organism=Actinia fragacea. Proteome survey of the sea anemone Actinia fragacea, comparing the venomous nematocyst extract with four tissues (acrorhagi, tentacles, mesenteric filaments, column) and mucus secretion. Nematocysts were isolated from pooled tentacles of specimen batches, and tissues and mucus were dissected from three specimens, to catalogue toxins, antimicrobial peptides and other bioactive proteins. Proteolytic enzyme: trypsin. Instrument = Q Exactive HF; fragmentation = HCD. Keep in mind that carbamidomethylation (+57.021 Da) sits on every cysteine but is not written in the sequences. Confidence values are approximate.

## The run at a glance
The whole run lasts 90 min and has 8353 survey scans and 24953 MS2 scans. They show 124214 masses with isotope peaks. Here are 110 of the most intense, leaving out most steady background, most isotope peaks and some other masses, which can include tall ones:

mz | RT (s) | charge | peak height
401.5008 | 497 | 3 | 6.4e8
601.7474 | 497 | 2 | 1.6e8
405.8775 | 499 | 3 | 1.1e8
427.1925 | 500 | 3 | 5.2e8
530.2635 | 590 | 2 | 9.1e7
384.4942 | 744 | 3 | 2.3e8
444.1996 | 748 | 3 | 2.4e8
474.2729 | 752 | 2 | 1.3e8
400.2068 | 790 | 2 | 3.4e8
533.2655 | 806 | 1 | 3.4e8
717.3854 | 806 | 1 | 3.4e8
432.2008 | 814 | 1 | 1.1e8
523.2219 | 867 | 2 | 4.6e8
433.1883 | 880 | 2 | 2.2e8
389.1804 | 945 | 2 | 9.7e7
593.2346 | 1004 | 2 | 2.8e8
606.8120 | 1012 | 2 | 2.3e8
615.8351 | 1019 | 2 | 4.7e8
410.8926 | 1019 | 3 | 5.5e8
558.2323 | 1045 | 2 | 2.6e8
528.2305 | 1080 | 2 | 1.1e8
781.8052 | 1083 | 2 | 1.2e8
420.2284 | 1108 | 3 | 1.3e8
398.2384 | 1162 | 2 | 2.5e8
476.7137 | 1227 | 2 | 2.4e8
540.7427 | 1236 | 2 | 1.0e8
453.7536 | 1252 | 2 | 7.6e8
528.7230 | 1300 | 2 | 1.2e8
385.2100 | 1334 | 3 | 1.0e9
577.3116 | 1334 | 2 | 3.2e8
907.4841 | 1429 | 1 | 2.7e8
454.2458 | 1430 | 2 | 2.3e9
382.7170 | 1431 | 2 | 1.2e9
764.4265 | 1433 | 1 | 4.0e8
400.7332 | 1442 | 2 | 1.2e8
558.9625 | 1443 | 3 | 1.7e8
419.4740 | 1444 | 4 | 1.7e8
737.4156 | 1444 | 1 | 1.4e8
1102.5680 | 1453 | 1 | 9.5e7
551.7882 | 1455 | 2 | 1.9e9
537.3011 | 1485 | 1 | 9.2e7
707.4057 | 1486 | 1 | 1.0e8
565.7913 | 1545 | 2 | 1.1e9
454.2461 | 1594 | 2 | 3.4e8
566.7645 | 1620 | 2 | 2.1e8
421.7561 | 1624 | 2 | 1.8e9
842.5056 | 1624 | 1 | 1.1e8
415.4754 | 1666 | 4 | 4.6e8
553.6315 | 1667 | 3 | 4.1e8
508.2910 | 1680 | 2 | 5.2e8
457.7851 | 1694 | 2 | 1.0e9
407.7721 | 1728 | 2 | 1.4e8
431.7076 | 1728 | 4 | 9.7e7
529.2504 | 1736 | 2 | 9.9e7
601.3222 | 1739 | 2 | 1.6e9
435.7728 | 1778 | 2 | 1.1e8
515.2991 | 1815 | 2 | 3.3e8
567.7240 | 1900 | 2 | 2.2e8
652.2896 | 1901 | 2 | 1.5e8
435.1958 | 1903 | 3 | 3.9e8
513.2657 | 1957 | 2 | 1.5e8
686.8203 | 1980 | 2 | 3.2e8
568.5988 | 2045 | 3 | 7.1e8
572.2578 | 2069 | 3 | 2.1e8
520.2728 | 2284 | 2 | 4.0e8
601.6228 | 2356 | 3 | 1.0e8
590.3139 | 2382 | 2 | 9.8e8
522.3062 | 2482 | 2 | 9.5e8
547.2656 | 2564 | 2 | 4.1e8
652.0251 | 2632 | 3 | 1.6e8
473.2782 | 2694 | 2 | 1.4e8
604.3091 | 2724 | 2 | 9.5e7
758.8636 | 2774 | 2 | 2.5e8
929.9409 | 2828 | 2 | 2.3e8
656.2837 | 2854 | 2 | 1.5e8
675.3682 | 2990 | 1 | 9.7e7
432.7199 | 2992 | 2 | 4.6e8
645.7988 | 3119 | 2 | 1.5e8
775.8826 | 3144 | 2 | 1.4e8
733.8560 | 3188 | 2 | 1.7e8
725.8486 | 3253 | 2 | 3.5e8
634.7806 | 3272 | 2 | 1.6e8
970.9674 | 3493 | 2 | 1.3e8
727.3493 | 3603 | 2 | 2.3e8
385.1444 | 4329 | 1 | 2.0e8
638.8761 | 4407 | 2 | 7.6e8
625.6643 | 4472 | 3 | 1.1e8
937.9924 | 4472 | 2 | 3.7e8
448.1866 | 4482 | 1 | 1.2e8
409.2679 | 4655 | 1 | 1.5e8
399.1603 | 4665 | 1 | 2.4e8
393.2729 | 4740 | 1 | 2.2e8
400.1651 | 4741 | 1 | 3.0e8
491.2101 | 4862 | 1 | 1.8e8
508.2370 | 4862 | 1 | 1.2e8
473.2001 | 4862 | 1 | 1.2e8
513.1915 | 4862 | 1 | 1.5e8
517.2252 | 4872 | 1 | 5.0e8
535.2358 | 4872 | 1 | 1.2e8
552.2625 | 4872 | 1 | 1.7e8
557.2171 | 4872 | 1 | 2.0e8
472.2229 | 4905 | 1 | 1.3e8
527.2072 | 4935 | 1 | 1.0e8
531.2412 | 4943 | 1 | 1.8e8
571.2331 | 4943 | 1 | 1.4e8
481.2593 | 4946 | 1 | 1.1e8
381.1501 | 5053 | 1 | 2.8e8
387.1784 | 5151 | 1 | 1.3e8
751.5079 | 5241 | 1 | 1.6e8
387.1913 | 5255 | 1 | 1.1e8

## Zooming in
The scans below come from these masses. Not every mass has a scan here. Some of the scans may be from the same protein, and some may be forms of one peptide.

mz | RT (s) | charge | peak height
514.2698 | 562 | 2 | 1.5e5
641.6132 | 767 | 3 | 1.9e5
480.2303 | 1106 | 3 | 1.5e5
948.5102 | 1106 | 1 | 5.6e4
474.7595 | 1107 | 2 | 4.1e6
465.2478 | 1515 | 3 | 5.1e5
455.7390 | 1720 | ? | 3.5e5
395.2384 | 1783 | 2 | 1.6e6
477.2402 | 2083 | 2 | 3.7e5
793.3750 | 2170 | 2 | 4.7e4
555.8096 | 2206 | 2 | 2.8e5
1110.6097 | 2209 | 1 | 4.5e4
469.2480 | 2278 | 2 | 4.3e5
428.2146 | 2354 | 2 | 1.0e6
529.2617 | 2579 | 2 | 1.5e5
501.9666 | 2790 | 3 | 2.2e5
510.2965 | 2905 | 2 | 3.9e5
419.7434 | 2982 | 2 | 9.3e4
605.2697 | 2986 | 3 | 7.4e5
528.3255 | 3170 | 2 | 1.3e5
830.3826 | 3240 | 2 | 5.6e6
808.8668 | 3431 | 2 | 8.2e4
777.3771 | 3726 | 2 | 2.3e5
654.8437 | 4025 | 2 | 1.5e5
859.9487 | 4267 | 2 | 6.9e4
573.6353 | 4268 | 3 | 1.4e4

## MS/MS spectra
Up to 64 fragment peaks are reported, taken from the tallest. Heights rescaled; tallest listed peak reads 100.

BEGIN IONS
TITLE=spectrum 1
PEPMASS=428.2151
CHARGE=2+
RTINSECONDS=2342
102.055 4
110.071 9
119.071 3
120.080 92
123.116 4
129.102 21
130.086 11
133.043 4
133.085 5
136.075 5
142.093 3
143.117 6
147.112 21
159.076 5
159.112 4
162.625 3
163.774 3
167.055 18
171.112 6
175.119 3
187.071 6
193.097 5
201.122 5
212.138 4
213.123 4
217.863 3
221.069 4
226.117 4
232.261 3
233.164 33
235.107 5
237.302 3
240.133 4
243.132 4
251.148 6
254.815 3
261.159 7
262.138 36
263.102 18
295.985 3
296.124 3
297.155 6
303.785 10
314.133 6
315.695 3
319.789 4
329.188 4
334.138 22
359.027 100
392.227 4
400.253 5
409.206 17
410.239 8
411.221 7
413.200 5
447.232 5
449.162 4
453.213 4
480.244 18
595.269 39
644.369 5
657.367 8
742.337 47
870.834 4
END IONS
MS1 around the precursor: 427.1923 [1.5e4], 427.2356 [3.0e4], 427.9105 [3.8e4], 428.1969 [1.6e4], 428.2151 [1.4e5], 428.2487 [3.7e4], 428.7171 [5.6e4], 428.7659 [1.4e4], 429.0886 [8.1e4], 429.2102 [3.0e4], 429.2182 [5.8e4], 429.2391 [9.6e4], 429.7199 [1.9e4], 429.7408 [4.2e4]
Peak annotations: 120.080 is immonium F, 742.337 is y6, 595.269 is y5, 262.138 is y2, 233.164 is a2, 334.138 is FDA internal, 129.102 is y1-H2O, 147.112 is y1, 480.244 is y4, 263.102 is FD internal, 409.206 is y3, 130.086 is y1-NH3, 261.159 is b2, 187.071 is DA internal, 235.107 is FD-CO internal, 159.076 is DA-CO internal, 449.162 is DAFD internal
Plausible peptides: {"IFDAFDK": 0.99}
Source protein: Calcyphosin-like protein isoform X1 (LOC116299161, A0A6P8I8T6, Actinia tenebrosa)

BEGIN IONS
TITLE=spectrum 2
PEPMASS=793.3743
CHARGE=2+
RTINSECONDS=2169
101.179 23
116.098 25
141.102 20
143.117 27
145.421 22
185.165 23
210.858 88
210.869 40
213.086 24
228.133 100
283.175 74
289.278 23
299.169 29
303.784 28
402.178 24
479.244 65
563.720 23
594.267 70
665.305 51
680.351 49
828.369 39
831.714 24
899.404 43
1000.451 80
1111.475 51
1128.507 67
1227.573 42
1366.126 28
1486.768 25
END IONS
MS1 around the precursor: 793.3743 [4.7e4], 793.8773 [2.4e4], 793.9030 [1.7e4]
Peak annotations: 228.133 is b3, 1000.451 is y10, 594.267 is y6, 1128.507 is y11, 479.244 is y5, 665.305 is y7, 1111.475 is y11-NH3, 899.404 is y9, 1227.573 is y12, 828.369 is y8, 143.117 is a2
Plausible peptides: {"GLGMVQTAYAN(deam)GSSTK": 0.99}
Source protein: Phosphoacetylglucosamine mutase (LOC116291593, A0A6P8HDY1, Actinia tenebrosa)

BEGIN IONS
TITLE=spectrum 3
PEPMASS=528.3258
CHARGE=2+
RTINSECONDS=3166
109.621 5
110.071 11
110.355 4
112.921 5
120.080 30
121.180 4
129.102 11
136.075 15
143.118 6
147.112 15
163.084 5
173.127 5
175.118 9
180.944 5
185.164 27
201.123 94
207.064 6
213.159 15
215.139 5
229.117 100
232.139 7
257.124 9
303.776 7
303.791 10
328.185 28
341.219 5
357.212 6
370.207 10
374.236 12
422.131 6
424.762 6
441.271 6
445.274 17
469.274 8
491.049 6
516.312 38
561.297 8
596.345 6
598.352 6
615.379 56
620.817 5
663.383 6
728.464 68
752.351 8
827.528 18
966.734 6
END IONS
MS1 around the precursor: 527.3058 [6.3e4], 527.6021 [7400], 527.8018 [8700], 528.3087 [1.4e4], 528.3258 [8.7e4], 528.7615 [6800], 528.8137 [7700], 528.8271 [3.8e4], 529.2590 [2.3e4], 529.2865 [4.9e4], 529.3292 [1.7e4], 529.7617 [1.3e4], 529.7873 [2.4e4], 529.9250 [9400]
Peak annotations: 229.117 is b2, 201.123 is a2, 728.464 is y7, 615.379 is y6, 516.312 is y5, 328.185 is b3, 185.164 is LV-CO internal, 827.528 is y8, 445.274 is y4, 213.159 is LV internal, 147.112 is y1, 374.236 is y3, 129.102 is y1-H2O, 370.207 is AANL internal, 257.124 is AAN internal, 598.352 is y6-NH3, 357.212 is y3-NH3, 441.271 is b4
Plausible peptides: {"DLVIVAANLK": 0.99}
Source protein: non-specific serine/threonine protein kinase (LOC116300045, A0A6P8IBI6, Actinia tenebrosa)

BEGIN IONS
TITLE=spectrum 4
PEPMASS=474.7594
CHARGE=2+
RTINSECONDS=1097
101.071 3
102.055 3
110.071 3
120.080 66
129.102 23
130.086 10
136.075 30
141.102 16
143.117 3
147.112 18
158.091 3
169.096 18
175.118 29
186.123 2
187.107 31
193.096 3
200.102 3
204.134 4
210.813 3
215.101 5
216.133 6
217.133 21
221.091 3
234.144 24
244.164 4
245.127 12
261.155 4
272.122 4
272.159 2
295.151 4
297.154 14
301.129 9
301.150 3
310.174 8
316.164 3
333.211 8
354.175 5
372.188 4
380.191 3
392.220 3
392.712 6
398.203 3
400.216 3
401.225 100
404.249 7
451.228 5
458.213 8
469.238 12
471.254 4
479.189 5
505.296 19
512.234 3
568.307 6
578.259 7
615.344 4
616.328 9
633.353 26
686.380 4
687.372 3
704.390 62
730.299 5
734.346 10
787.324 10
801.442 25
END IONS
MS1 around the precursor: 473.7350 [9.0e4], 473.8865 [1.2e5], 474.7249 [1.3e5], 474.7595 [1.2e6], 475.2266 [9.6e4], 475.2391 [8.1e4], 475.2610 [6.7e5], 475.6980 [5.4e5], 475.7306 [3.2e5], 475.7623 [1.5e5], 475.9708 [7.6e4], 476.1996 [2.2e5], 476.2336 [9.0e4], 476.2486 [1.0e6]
Peak annotations: 401.225 is y8 2+, 120.080 is immonium F, 704.390 is y7, 187.107 is VS internal, 633.353 is y6, 801.442 is y8, 234.144 is y2, 129.102 is y1-H2O, 217.133 is a2, 505.296 is y5, 169.096 is PA internal, 147.112 is y1, 141.102 is PA-CO internal, 297.154 is PAQ internal, 245.127 is b2, 469.238 is PAQTA internal, 130.086 is y1-NH3, 616.328 is y6-NH3, 333.211 is y3, 404.249 is y4, 568.307 is PAQTAV internal, 392.712 is y8-NH3 2+, 216.133 is y2-H2O, 372.188 is AQTA internal, 615.344 is y6-H2O, 686.380 is y7-H2O, 301.150 is AQT internal, 398.203 is PAQT internal, 316.164 is b3, 400.216 is QTAV internal, 101.071 is immonium Q, 392.220 is y8-H2O 2+, 200.102 is AQ internal, 272.159 is TAV internal
Plausible peptides: {"FPAQTAVSK": 0.99}
Source protein: Uncharacterized protein LOC116306860 (LOC116306860, A0A6P8J081, Actinia tenebrosa)

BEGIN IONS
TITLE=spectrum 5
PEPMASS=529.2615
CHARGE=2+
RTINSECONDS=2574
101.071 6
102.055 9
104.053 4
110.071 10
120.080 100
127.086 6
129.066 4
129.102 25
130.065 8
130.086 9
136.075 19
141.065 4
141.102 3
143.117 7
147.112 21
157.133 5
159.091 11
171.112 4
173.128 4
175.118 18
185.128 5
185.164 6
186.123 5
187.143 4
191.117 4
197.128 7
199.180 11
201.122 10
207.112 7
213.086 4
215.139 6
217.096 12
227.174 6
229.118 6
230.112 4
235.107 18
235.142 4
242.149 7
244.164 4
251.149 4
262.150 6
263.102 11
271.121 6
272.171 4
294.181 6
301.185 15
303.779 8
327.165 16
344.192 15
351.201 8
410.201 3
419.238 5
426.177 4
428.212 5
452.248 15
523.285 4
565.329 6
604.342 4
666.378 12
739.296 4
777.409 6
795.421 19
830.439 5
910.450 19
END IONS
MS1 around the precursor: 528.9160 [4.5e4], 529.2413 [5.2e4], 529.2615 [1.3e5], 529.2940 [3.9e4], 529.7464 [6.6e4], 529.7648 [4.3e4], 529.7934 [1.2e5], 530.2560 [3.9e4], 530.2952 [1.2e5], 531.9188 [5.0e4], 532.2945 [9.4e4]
Peak annotations: 120.080 is immonium F, 129.102 is y1-H2O, 147.112 is y1, 795.421 is y7, 910.450 is y8, 235.107 is a2, 452.248 is y4, 666.378 is y6, 263.102 is b2, 130.086 is y1-NH3, 102.055 is immonium E, 351.201 is y3, 197.128 is TL-H2O internal, 294.181 is y2, 777.409 is y7-H2O, 215.139 is TL internal, 565.329 is y5, 187.143 is TL-CO internal
Plausible peptides: {"FDETLTGFK": 0.99}
Source protein: Glucose 1,6-bisphosphate synthase-like (LOC116307410, A0A6P8J1Q0, Actinia tenebrosa)

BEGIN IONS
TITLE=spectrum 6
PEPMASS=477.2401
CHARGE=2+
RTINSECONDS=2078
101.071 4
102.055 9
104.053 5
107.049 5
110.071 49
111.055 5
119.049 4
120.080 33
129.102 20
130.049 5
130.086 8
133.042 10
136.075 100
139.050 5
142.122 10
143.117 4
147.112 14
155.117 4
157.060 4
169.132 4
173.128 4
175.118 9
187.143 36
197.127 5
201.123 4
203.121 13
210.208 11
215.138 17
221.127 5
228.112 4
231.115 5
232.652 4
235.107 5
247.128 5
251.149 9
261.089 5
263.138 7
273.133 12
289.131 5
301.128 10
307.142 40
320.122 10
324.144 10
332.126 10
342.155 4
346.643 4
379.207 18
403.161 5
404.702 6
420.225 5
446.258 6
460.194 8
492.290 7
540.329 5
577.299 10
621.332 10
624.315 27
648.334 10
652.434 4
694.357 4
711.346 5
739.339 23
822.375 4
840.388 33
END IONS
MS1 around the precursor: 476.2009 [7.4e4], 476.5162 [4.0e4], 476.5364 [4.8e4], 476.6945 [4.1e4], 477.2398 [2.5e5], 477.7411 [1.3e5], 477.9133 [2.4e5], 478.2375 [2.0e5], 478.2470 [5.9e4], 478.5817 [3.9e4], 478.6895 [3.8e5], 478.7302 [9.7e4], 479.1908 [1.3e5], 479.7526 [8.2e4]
Peak annotations: 307.142 is y2, 187.143 is a2, 840.388 is y7, 120.080 is immonium F, 624.315 is y5, 739.339 is y6, 129.102 is y1-H2O, 215.138 is b2, 147.112 is y1, 320.122 is DFG internal, 133.042 is immonium C(cam), 130.086 is y1-NH3, 420.225 is y3, 197.127 is b2-H2O, 289.131 is y2-H2O, 822.375 is y7-H2O
Plausible peptides: {"LTDFGLCK": 0.45, "ITDFGLCK": 0.45}
The I/L forms fit the peaks equally well.
Source protein: non-specific serine/threonine protein kinase (LOC116299811, A0A6P8IEL8, Actinia tenebrosa)

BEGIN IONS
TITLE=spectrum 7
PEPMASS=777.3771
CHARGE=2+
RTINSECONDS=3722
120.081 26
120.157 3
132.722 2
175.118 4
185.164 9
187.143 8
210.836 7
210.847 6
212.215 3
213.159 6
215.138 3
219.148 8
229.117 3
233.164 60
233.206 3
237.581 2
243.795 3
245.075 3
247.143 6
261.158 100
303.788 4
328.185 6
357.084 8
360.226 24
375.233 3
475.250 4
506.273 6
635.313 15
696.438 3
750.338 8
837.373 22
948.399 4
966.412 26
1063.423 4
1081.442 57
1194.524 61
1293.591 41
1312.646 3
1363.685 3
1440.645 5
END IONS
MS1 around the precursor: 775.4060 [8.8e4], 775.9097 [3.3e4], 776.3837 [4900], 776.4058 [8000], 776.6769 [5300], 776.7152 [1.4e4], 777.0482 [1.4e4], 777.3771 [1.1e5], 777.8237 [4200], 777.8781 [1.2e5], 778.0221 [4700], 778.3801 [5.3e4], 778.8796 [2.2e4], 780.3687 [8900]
Peak annotations: 261.158 is b2, 1194.524 is y10, 233.164 is a2, 1081.442 is y9, 1293.591 is y11, 966.412 is y8, 120.081 is immonium F, 360.226 is b3, 837.373 is y7, 635.313 is y5, 185.164 is VL-CO internal, 219.148 is FV-CO internal, 750.338 is y6, 247.143 is FV internal, 506.273 is y4, 328.185 is VLD internal, 213.159 is VL internal, 475.250 is FVLD internal, 948.399 is y8-H2O, 1063.423 is y9-H2O, 175.118 is y1, 375.233 is y3, 229.117 is LD internal, 245.075 is DE internal
Plausible peptides: {"IFVLDESDEMLSR": 0.99}
Source protein: RNA helicase (LOC116293930, A0A6P8HNP3, Actinia tenebrosa)

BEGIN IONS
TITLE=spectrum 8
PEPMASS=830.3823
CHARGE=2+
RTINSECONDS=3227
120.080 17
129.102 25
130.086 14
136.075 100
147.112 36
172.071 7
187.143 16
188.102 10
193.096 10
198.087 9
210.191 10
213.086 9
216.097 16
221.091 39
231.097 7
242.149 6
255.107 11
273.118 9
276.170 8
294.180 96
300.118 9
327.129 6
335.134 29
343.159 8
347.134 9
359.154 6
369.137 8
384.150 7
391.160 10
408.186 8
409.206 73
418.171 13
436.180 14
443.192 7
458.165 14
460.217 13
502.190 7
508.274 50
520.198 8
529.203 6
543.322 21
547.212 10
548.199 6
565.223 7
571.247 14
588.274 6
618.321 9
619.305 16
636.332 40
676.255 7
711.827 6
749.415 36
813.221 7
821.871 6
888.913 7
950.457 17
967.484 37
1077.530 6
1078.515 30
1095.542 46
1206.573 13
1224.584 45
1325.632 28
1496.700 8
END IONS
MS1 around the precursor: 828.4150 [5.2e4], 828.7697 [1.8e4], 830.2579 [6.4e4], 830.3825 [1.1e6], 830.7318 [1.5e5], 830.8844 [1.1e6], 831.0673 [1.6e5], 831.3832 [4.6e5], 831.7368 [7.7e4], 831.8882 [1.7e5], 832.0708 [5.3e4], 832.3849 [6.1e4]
Peak annotations: -
Plausible peptides: not identified

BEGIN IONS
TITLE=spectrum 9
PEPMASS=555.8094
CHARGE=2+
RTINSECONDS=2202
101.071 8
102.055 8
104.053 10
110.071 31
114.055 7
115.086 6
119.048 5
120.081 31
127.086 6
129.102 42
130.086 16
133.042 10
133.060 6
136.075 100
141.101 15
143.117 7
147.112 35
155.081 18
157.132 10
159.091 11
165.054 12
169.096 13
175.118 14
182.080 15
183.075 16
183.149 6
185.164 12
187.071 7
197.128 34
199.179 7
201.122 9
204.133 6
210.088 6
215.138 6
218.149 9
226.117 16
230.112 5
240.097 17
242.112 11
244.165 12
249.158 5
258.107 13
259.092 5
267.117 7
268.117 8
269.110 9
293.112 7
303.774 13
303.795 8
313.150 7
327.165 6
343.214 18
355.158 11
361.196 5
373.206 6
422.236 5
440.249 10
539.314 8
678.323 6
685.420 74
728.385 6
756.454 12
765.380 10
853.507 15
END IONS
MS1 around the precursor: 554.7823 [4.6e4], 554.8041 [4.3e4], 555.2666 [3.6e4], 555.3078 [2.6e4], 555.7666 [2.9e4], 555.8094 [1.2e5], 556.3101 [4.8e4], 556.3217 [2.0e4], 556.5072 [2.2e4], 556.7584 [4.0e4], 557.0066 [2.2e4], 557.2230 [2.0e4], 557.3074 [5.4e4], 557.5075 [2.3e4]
Peak annotations: 685.420 is y7, 129.102 is y1-H2O, 147.112 is y1, 343.214 is y7 2+, 240.097 is b3-H2O, 183.075 is b2-H2O, 130.086 is y1-NH3, 226.117 is GPA internal, 853.507 is y9, 258.107 is b3, 756.454 is y8, 242.112 is SGP internal, 355.158 is b4, 440.249 is PGATI internal, 539.314 is PGATIV internal, 114.055 is b1, 313.150 is SGPA internal, 327.165 is a4, 230.112 is a3
Plausible peptides: {"(ac)-ASGPAPGATIVK": 0.90}
Source protein: non-specific serine/threonine protein kinase (LOC116299811, A0A6P8IEL8, Actinia tenebrosa)

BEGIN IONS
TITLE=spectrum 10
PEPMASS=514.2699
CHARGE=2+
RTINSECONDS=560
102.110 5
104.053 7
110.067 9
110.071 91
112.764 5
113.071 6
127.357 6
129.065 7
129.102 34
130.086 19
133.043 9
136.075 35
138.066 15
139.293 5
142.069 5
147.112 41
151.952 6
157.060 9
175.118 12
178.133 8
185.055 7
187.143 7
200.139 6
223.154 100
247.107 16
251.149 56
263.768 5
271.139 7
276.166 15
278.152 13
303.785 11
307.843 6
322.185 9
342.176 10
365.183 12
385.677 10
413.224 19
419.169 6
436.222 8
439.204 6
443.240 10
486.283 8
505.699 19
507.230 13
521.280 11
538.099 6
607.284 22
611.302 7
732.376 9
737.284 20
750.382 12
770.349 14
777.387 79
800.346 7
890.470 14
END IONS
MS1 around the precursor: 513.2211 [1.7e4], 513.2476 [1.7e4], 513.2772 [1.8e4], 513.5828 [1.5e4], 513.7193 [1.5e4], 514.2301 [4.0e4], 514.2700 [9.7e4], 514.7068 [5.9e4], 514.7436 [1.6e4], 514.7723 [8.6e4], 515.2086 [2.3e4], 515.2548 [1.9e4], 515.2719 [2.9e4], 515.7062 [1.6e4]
Peak annotations: 223.154 is a2, 110.071 is immonium H, 777.387 is y8, 251.149 is b2, 147.112 is y1, 129.102 is y1-H2O, 130.086 is y1-NH3, 890.470 is y9, 278.152 is y2, 750.382 is b8, 365.183 is y3, 521.280 is b5, 342.176 is AQAA internal, 732.376 is b8-H2O, 322.185 is b3, 436.222 is y4, 271.139 is AQA internal, 104.053 is immonium M
Plausible peptides: {"HIAQAAASMK": 0.99}
Source protein: D-3-phosphoglycerate dehydrogenase (LOC116306782, A0A6P8IZV0, Actinia tenebrosa)

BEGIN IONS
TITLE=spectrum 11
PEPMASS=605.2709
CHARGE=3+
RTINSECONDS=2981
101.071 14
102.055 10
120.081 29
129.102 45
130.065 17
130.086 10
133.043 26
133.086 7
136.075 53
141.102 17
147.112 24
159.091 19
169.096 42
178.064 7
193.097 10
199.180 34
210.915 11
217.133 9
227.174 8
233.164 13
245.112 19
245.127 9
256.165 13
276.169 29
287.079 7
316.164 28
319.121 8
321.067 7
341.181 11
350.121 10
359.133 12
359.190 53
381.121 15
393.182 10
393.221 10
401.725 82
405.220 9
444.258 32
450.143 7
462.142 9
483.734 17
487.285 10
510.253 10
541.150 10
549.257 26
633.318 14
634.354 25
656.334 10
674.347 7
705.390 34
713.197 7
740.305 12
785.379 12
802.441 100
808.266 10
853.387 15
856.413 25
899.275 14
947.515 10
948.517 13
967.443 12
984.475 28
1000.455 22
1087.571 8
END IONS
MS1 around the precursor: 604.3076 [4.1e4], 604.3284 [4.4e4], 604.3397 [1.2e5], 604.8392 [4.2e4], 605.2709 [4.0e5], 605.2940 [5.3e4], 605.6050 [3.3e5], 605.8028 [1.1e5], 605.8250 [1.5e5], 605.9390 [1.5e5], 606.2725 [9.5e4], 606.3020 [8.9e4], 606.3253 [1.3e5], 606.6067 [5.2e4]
Peak annotations: 802.441 is y7, 401.725 is y7 2+, 359.190 is y3, 136.075 is immonium Y, 129.102 is y1-H2O, 169.096 is PA internal, 705.390 is y6, 444.258 is PAFK internal, 276.169 is FK internal, 120.081 is immonium F, 316.164 is PAF internal, 133.043 is immonium C(cam), 634.354 is y5, 147.112 is y1, 159.091 is immonium W, 245.112 is y2-NH3, 141.102 is PA-CO internal, 381.121 is b3, 899.275 is b7, 359.133 is WDG internal, 341.181 is y3-H2O, 487.285 is y4, 130.086 is y1-NH3, 193.097 is a2, 541.150 is b4, 656.334 is PAFKPD internal, 462.142 is CWD internal, 1087.571 is y10, 321.067 is CC internal
Plausible peptides: {"YGCCWDGLPAFKPDK": 0.99}
Source protein: Uncharacterized protein LOC116287301 (LOC116287301, A0A6P8H2K3, Actinia tenebrosa)
Likely also present: LIQAFQFTDK (2+, m/z 605.82): 227.174 is b2, 510.253 is y4, 785.379 is y6, 856.413 is y7, 984.475 is y8

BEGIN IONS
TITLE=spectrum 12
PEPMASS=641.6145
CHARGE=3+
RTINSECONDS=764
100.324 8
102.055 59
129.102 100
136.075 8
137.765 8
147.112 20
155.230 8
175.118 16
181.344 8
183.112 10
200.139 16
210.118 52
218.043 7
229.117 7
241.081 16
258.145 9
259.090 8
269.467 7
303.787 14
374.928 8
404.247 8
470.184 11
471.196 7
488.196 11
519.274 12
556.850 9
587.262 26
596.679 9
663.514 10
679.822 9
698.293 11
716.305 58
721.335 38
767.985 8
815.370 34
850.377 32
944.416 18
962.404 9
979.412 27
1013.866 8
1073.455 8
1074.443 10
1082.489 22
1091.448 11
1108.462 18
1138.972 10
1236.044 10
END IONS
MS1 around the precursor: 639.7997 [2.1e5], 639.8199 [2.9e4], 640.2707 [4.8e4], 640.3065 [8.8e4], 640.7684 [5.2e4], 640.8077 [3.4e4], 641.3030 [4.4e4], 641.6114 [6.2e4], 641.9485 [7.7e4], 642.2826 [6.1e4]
Peak annotations: -
Plausible peptides: no reliable match

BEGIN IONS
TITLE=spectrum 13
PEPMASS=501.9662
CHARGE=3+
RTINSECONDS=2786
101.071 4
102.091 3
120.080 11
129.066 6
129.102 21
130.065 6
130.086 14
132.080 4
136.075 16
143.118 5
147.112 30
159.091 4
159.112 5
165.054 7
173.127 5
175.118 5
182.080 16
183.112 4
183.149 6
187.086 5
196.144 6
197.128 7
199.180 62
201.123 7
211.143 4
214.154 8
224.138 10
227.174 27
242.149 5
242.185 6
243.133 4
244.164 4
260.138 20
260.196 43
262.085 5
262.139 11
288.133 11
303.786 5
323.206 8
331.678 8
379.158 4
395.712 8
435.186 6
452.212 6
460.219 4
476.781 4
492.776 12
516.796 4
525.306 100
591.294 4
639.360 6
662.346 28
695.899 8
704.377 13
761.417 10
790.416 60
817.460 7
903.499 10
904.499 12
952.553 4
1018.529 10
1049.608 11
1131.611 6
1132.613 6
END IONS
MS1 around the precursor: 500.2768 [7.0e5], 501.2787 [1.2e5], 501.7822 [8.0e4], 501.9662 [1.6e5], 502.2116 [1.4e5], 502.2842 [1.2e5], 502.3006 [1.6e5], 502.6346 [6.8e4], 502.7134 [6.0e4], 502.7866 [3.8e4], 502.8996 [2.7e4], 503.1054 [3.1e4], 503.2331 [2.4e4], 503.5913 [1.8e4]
Peak annotations: 525.306 is y10 2+, 199.180 is a2, 260.196 is y2, 147.112 is y1, 227.174 is b2, 129.102 is y1-H2O, 130.086 is y1-NH3, 1049.608 is y10, 695.899 is y13 2+, 639.360 is y12 2+, 183.149 is PL-CO internal, 242.185 is y2-H2O, 476.781 is y9 2+, 516.796 is y10-NH3 2+, 211.143 is PL internal, 952.553 is y9
Plausible peptides: {"ILLDPPRPLGGDIK": 0.90}
Source protein: Uncharacterized protein LOC116301558 (LOC116301558, A0A6P8II68, Actinia tenebrosa)

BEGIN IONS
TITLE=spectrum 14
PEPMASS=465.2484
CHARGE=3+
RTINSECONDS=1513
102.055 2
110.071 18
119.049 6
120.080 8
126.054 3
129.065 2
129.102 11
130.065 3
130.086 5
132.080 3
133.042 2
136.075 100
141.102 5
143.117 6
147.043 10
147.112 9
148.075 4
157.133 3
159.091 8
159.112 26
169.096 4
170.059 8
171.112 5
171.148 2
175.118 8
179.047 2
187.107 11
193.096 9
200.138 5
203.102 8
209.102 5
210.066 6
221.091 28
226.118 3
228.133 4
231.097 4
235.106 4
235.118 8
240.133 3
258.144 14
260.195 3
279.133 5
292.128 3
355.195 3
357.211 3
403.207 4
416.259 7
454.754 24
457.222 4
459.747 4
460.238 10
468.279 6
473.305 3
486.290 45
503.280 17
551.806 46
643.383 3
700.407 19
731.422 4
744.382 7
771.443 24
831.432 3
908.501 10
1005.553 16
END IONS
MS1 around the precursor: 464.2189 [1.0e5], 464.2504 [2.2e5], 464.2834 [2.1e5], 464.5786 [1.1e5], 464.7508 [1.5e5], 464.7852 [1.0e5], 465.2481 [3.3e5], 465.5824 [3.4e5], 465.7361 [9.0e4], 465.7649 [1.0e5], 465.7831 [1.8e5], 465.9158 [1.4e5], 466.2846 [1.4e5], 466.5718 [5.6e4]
Peak annotations: 136.075 is immonium Y, 551.806 is y12 2+, 221.091 is b2, 454.754 is y10 2+, 771.443 is y9, 700.407 is y8, 110.071 is immonium H, 503.280 is y11 2+, 1005.553 is y11, 908.501 is y10, 193.096 is a2, 175.118 is y1, 235.118 is PH internal, 416.259 is y4, 143.117 is GI-CO internal, 171.112 is GI internal, 141.102 is AP-CO internal, 209.102 is HA internal, 228.133 is GGI internal, 169.096 is AP internal, 403.207 is APPH internal, 226.118 is GAP internal, 292.128 is b3, 643.383 is y7, 129.065 is GA internal
Plausible peptides: {"YGAPPHAGGGIGLAR": 0.99}
Source protein: Aspartate--tRNA ligase, cytoplasmic (LOC116299569, A0A6P8IAA1, Actinia tenebrosa)

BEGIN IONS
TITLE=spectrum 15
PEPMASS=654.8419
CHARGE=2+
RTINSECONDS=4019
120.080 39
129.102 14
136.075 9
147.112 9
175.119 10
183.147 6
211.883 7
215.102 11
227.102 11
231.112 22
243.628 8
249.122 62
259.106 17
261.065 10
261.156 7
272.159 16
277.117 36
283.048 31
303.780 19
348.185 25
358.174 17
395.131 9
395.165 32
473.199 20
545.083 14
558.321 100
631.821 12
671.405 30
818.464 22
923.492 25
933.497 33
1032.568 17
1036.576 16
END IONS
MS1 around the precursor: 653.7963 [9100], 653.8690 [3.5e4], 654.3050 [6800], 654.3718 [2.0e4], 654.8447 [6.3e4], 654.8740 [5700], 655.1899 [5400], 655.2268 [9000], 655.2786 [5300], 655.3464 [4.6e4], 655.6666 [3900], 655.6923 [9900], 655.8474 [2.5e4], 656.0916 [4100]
Peak annotations: 558.321 is y5, 249.122 is a2, 120.080 is immonium F, 277.117 is b2, 933.497 is y8, 671.405 is y6, 348.185 is y3, 818.464 is y7, 473.199 is b4-H2O, 358.174 is b3-H2O, 259.106 is b2-H2O, 1032.568 is y9, 129.102 is y1-H2O, 215.102 is VD internal, 147.112 is y1, 261.156 is y2
Plausible peptides: {"EFVDFLPLSNK": 0.99}
Source protein: Propionyl-CoA carboxylase beta chain, mitochondrial (LOC116286817, A0A6P8H929, Actinia tenebrosa)

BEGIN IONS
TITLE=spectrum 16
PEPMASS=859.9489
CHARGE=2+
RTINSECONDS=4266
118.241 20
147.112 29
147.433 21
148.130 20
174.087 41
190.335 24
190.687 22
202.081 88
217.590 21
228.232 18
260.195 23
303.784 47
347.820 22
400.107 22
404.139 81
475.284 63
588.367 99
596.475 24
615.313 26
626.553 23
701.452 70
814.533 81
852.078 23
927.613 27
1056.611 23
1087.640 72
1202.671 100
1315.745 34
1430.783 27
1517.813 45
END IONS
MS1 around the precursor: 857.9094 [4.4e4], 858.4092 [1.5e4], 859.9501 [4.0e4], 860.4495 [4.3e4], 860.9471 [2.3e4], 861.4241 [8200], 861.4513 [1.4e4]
Peak annotations: 1202.671 is y10, 588.367 is y5, 202.081 is b2, 814.533 is y7, 404.139 is b4, 1087.640 is y9, 701.452 is y6, 475.284 is y4, 1517.813 is y13, 174.087 is a2, 1315.745 is y11, 147.112 is y1, 1430.783 is y12, 927.613 is y8, 260.195 is y2
Plausible peptides: {"NSSDLDCILILNTIK": 0.99}
Source protein: 2'-5'-oligoadenylate synthase 1-like (LOC116306184, A0A6P8IXH5, Actinia tenebrosa)

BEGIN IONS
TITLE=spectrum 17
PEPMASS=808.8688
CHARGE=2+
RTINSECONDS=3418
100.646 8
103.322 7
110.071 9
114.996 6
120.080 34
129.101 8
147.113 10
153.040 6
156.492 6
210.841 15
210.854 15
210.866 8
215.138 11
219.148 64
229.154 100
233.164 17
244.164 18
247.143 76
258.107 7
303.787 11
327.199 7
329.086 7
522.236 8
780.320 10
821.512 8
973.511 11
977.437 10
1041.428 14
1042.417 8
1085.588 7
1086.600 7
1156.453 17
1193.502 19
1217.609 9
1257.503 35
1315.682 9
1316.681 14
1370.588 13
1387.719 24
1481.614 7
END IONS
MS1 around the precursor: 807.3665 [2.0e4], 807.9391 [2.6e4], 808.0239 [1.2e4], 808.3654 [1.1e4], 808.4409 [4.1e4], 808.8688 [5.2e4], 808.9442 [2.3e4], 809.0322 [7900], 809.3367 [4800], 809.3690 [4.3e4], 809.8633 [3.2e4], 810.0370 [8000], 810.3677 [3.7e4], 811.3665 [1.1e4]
Peak annotations: 247.143 is b2, 219.148 is a2, 1257.503 is y10, 120.080 is immonium F, 1193.502 is y10-CH4SO, 244.164 is y2, 1156.453 is y9, 1041.428 is y8, 1370.588 is y11, 215.138 is IT internal, 977.437 is y8-CH4SO, 780.320 is y6, 147.113 is y1, 522.236 is y4, 129.101 is y1-H2O, 327.199 is y3-CH4SO
Plausible peptides: {"VFITDNFEEMM(ox)PK": 0.55, "VFITDNFEEM(ox)MPK": 0.45}
Same sequence; the site is what is uncertain.
Source protein: Endoplasmin-like (LOC116304863, A0A6P8IX34, Actinia tenebrosa)

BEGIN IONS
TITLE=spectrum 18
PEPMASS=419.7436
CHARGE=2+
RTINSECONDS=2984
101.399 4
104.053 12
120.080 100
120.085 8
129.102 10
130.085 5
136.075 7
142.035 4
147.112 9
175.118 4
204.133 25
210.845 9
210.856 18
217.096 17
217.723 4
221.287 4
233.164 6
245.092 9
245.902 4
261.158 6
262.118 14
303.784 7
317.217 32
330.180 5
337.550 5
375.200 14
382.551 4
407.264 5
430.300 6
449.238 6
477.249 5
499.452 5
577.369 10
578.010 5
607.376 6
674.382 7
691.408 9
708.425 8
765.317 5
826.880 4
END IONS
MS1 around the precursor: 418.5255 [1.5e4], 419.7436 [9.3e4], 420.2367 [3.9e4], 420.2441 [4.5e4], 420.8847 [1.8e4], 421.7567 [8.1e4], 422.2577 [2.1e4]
Peak annotations: 120.080 is immonium F, 317.217 is y3, 204.133 is y2, 262.118 is b2, 375.200 is NFI internal, 577.369 is y5, 129.102 is y1-H2O, 147.112 is y1, 245.092 is b2-NH3, 691.408 is y6, 674.382 is y6-NH3, 233.164 is FI-CO internal, 261.158 is FI internal, 430.300 is y4, 130.085 is y1-NH3
Plausible peptides: {"FNFIIGK": 0.99}
Source protein: Aminoacyl tRNA synthase complex-interacting multifunctional protein 1-like (LOC116293094, A0A6P8HMZ3, Actinia tenebrosa)

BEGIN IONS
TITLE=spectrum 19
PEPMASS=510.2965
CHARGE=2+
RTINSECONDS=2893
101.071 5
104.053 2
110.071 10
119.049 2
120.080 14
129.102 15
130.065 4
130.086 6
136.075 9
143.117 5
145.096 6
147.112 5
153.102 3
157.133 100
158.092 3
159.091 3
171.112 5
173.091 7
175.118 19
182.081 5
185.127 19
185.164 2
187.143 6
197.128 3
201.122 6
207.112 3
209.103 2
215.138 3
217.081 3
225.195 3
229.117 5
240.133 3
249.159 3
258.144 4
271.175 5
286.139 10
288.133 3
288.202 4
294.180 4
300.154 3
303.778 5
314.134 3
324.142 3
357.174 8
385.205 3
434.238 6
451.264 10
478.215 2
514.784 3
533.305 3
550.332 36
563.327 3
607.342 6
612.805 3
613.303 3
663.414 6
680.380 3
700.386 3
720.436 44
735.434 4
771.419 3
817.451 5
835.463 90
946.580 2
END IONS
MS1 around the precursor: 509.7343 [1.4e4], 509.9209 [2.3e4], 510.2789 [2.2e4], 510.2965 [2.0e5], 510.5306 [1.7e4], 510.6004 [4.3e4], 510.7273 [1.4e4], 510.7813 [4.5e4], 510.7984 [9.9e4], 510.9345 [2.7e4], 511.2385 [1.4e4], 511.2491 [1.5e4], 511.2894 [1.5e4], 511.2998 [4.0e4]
Peak annotations: 157.133 is a2, 835.463 is y7, 720.436 is y6, 550.332 is y4, 185.127 is b2, 175.118 is y1, 286.139 is IDG internal, 451.264 is y3, 136.075 is immonium Y, 357.174 is b4, 201.122 is ID-CO internal, 434.238 is y3-NH3, 663.414 is y5, 143.117 is GI-CO internal, 817.451 is y7-H2O, 229.117 is ID internal, 271.175 is y2-NH3, 171.112 is GI internal, 288.202 is y2, 158.092 is y1-NH3, 300.154 is b3, 533.305 is y4-NH3, 385.205 is DGIV internal
Plausible peptides: {"AIDGIVYLR": 0.99}
Source protein: Collagen triple helix repeat-containing protein 1-like (LOC116288193, A0A6P8H5V9, Actinia tenebrosa)

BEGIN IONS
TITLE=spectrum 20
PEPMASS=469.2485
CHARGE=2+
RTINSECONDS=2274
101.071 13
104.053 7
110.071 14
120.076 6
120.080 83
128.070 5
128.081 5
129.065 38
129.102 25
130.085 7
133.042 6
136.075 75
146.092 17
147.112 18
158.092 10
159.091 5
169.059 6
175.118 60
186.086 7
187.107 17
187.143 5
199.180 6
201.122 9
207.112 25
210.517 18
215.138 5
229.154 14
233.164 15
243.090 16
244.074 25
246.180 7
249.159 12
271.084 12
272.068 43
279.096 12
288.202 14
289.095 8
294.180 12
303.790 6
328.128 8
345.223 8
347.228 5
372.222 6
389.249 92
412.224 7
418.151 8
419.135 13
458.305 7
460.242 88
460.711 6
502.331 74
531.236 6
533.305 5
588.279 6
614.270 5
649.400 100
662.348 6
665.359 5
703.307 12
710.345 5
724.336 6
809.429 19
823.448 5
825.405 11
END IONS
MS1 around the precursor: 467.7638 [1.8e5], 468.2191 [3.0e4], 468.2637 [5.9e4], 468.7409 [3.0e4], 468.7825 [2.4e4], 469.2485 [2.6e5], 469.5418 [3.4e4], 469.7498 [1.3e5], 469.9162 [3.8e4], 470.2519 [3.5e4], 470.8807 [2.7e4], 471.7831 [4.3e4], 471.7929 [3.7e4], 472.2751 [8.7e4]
Peak annotations: 649.400 is y5, 389.249 is y3, 460.242 is precursor-H2O 2+, 120.080 is immonium F, 502.331 is y4, 175.118 is y1, 272.068 is b2-NH3, 809.429 is y6, 288.202 is y2, 419.135 is b3-NH3, 101.071 is a1, 271.084 is b2-H2O, 158.092 is y1-NH3, 418.151 is b3-H2O, 289.095 is b2, 372.222 is y3-NH3, 531.236 is b4-H2O, 133.042 is immonium C(cam), 187.143 is IT-CO internal, 215.138 is IT internal
Plausible peptides: {"QCFITLR": 0.99}
Source protein: Aspartate--tRNA ligase, cytoplasmic (LOC116299569, A0A6P8IAA1, Actinia tenebrosa)

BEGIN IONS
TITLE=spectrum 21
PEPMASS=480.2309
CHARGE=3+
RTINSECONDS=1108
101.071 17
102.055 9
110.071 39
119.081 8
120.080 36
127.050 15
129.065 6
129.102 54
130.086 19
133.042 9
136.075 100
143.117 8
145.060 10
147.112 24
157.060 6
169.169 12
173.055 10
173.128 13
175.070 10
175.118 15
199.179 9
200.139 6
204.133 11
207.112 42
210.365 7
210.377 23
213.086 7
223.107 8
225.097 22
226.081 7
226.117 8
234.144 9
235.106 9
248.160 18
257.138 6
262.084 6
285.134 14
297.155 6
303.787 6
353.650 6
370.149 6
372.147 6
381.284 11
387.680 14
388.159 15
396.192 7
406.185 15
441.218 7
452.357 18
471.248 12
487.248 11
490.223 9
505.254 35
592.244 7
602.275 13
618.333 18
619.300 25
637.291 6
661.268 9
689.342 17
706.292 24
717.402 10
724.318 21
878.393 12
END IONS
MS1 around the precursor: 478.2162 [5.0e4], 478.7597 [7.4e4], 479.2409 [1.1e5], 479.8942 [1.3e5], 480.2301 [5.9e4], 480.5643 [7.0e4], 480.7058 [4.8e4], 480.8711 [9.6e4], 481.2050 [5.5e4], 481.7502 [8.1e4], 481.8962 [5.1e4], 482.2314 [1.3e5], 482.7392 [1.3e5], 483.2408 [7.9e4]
Peak annotations: 136.075 is immonium Y, 129.102 is y1-H2O, 110.071 is immonium H, 120.080 is immonium F, 505.254 is y4, 619.300 is y5, 147.112 is y1, 706.292 is b6, 225.097 is SH internal, 130.086 is y1-NH3, 248.160 is y2, 101.071 is immonium Q, 388.159 is b3, 285.134 is HF internal, 602.275 is y5-NH3, 487.248 is y4-H2O, 102.055 is immonium E, 223.107 is a2, 592.244 is b5, 370.149 is b3-H2O, 257.138 is HF-CO internal, 353.650 is b6 2+, 372.147 is NEQ internal
Plausible peptides: {"YSHFGNLNEQTK selected as M+1": 0.99}
Source protein: Glucose 1,6-bisphosphate synthase-like (LOC116307410, A0A6P8J1Q0, Actinia tenebrosa)

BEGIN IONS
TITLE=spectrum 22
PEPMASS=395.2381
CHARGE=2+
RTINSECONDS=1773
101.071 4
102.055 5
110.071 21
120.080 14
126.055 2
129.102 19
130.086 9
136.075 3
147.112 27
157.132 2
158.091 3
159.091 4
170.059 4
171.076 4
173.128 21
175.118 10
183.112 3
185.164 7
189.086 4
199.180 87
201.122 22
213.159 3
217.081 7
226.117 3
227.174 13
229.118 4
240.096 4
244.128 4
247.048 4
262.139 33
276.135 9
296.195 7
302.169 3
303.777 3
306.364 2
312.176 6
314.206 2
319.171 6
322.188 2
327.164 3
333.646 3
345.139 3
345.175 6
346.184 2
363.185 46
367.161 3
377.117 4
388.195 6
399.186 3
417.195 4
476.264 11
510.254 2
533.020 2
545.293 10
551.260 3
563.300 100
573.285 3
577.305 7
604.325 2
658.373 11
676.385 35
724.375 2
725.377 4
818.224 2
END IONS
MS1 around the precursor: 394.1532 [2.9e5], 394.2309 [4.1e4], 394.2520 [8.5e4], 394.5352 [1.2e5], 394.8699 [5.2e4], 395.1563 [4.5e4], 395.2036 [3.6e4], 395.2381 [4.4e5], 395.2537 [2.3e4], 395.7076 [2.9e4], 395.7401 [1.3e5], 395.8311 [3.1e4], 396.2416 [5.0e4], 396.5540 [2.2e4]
Peak annotations: 563.300 is y5, 199.180 is a2, 363.185 is y3, 676.385 is y6, 262.139 is y2, 147.112 is y1, 201.122 is LS internal, 173.128 is LS-CO internal, 129.102 is y1-H2O, 227.174 is b2, 476.264 is y4, 658.373 is y6-H2O, 545.293 is y5-H2O, 130.086 is y1-NH3, 217.081 is TD internal, 296.195 is b3-H2O, 345.175 is y3-H2O, 417.195 is SLTD internal, 189.086 is TD-CO internal, 244.128 is y2-H2O, 302.169 is SLT internal, 183.112 is LS-H2O internal, 314.206 is b3
Plausible peptides: {"LLSLTDK": 0.95}
Source protein: Endoplasmin-like (LOC116304863, A0A6P8IX34, Actinia tenebrosa)

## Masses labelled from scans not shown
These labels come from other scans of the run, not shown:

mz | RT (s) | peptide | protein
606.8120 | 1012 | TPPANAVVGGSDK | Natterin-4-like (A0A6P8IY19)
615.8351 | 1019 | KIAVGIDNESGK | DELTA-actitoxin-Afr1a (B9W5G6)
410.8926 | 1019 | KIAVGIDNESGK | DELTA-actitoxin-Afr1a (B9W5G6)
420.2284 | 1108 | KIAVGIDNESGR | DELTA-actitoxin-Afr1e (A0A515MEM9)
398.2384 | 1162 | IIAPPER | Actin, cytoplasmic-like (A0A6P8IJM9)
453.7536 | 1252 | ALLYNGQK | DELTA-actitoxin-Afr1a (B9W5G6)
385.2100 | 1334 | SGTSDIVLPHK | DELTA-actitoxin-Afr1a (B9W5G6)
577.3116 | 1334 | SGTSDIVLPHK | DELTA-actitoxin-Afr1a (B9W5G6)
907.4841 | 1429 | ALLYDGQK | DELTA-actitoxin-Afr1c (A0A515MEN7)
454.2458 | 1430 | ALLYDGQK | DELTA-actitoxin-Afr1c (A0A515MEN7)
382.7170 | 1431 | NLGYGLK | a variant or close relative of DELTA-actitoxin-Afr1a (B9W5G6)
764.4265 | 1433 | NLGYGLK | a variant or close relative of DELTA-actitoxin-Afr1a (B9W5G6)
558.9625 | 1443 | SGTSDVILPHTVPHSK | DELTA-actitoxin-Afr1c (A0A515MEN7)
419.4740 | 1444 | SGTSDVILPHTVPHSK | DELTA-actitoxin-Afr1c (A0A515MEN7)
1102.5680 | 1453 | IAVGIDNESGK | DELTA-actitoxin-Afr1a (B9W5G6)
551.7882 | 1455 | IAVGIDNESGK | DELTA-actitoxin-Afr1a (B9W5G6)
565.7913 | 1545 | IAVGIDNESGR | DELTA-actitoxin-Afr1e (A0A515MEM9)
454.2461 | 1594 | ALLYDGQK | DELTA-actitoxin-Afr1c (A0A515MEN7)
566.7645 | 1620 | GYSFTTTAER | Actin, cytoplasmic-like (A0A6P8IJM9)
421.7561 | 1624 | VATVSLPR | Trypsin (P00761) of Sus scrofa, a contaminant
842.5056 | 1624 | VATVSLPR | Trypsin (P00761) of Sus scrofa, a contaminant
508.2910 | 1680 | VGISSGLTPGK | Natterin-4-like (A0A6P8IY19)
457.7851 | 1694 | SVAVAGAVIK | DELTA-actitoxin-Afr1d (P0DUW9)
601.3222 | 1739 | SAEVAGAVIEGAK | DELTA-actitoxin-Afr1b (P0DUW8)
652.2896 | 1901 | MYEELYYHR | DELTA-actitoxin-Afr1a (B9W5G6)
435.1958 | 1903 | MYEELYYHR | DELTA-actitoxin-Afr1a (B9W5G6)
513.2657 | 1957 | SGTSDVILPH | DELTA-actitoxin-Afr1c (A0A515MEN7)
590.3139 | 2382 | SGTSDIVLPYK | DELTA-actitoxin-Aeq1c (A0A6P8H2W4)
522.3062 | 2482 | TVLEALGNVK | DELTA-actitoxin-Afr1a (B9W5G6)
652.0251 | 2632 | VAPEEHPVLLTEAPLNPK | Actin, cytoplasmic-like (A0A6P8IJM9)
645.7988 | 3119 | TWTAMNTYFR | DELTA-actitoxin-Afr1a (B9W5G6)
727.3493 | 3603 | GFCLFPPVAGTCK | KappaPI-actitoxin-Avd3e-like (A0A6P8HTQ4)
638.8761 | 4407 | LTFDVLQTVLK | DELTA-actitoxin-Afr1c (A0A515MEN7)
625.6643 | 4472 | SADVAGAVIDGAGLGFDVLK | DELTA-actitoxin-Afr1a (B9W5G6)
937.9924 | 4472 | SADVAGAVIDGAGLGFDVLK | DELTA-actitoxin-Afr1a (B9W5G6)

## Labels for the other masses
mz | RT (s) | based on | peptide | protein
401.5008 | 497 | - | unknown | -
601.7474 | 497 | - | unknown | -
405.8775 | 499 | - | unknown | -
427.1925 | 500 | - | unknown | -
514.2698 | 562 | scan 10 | HIAQAAASMK | D-3-phosphoglycerate dehydrogenase (A0A6P8IZV0)
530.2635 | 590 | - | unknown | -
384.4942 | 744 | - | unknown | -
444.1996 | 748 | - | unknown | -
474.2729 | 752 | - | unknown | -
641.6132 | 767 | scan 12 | unknown | -
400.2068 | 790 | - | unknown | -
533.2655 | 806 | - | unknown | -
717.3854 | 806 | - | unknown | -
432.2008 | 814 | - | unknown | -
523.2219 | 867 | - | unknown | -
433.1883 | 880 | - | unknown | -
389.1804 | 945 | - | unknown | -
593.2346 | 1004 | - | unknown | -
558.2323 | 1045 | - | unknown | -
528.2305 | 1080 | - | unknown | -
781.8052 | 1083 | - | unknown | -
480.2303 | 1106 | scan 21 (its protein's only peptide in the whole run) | YSHFGNLNEQTK selected as M+1 | Glucose 1,6-bisphosphate synthase-like (A0A6P8J1Q0) (rests on one peptide)
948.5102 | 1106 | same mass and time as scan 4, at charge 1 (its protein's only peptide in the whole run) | FPAQTAVSK | Uncharacterized protein LOC116306860 (A0A6P8J081) (rests on one peptide)
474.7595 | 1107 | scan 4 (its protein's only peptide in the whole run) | FPAQTAVSK | Uncharacterized protein LOC116306860 (A0A6P8J081) (rests on one peptide)
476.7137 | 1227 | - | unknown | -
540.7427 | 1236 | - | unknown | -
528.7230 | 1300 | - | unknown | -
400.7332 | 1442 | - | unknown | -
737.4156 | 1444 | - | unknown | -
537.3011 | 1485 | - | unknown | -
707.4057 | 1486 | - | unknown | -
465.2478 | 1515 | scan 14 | YGAPPHAGGGIGLAR | Aspartate--tRNA ligase, cytoplasmic (A0A6P8IAA1)
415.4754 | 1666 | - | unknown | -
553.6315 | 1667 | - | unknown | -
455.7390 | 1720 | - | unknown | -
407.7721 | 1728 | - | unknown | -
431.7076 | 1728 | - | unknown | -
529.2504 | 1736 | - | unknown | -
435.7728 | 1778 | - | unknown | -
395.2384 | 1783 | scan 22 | LLSLTDK | Endoplasmin-like (A0A6P8IX34)
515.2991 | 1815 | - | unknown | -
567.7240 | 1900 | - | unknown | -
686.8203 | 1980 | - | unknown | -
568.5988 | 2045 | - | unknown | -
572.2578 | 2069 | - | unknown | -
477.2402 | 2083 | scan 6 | LTDFGLCK (I or L uncertain) | non-specific serine/threonine protein kinase (A0A6P8IEL8)
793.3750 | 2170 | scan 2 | GLGMVQTAYAN(deam)GSSTK | Phosphoacetylglucosamine mutase (A0A6P8HDY1)
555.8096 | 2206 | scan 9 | (ac)-ASGPAPGATIVK | non-specific serine/threonine protein kinase (A0A6P8IEL8)
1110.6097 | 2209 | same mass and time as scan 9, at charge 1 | (ac)-ASGPAPGATIVK | non-specific serine/threonine protein kinase (A0A6P8IEL8)
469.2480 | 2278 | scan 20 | QCFITLR | Aspartate--tRNA ligase, cytoplasmic (A0A6P8IAA1)
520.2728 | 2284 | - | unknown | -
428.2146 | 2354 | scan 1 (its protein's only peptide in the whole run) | IFDAFDK | Calcyphosin-like protein isoform X1 (A0A6P8I8T6) (rests on one peptide)
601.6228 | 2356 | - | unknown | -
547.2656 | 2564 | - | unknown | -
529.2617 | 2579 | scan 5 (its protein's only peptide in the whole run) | FDETLTGFK | Glucose 1,6-bisphosphate synthase-like (A0A6P8J1Q0) (rests on one peptide)
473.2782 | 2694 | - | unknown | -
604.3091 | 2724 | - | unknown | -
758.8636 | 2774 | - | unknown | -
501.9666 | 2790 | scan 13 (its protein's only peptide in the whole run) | ILLDPPRPLGGDIK | Uncharacterized protein LOC116301558 (A0A6P8II68) (rests on one peptide)
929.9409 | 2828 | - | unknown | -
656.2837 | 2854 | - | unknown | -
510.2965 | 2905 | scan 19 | AIDGIVYLR | Collagen triple helix repeat-containing protein 1-like (A0A6P8H5V9)
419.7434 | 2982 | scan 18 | FNFIIGK | Aminoacyl tRNA synthase complex-interacting multifunctional protein 1-like (A0A6P8HMZ3)
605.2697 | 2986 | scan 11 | YGCCWDGLPAFKPDK | Uncharacterized protein LOC116287301 (A0A6P8H2K3)
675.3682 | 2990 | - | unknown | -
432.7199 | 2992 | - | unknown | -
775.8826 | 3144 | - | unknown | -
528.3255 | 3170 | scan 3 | DLVIVAANLK | non-specific serine/threonine protein kinase (A0A6P8IBI6)
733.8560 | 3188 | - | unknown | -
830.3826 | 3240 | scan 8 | unknown | -
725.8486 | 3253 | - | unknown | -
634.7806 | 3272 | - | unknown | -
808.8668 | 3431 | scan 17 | VFITDNFEEMM(ox)PK (site uncertain) | Endoplasmin-like (A0A6P8IX34)
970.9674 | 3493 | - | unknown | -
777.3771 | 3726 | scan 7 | IFVLDESDEMLSR | RNA helicase (A0A6P8HNP3)
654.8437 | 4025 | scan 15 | EFVDFLPLSNK | Propionyl-CoA carboxylase beta chain, mitochondrial (A0A6P8H929)
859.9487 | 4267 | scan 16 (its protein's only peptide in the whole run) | NSSDLDCILILNTIK | 2'-5'-oligoadenylate synthase 1-like (A0A6P8IXH5) (rests on one peptide)
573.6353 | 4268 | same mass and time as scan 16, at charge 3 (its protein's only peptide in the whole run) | NSSDLDCILILNTIK | 2'-5'-oligoadenylate synthase 1-like (A0A6P8IXH5) (rests on one peptide)
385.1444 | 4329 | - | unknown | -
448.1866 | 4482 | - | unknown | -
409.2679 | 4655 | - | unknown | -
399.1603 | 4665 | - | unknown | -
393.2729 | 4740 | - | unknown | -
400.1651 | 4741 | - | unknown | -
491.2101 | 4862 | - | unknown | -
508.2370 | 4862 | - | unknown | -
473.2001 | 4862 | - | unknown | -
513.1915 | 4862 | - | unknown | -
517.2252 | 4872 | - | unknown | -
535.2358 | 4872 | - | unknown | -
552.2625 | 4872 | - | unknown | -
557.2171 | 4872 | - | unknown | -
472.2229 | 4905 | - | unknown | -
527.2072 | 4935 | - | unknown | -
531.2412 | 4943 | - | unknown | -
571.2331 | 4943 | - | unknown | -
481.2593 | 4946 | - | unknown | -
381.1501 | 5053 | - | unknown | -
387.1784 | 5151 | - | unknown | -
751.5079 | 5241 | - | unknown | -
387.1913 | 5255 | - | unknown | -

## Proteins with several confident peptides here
- Scans 5 and 21: 2 peptides of Glucose 1,6-bisphosphate synthase-like (LOC116307410, A0A6P8J1Q0, Actinia tenebrosa). These scans cover residues 231-242 and 390-398 of its 607 residues.
- Scans 6 and 9: 2 peptides of non-specific serine/threonine protein kinase (LOC116299811, A0A6P8IEL8, Actinia tenebrosa). These scans cover residues 2-13 and 273-280 of its 464 residues.
- Scans 14 and 20: 2 peptides of Aspartate--tRNA ligase, cytoplasmic (LOC116299569, A0A6P8IAA1, Actinia tenebrosa). These scans cover residues 153-159 and 535-549 of its 575 residues.
- Scans 17 and 22: 2 peptides of Endoplasmin-like (LOC116304863, A0A6P8IX34, Actinia tenebrosa). These scans cover residues 124-130 and 452-464 of its 859 residues.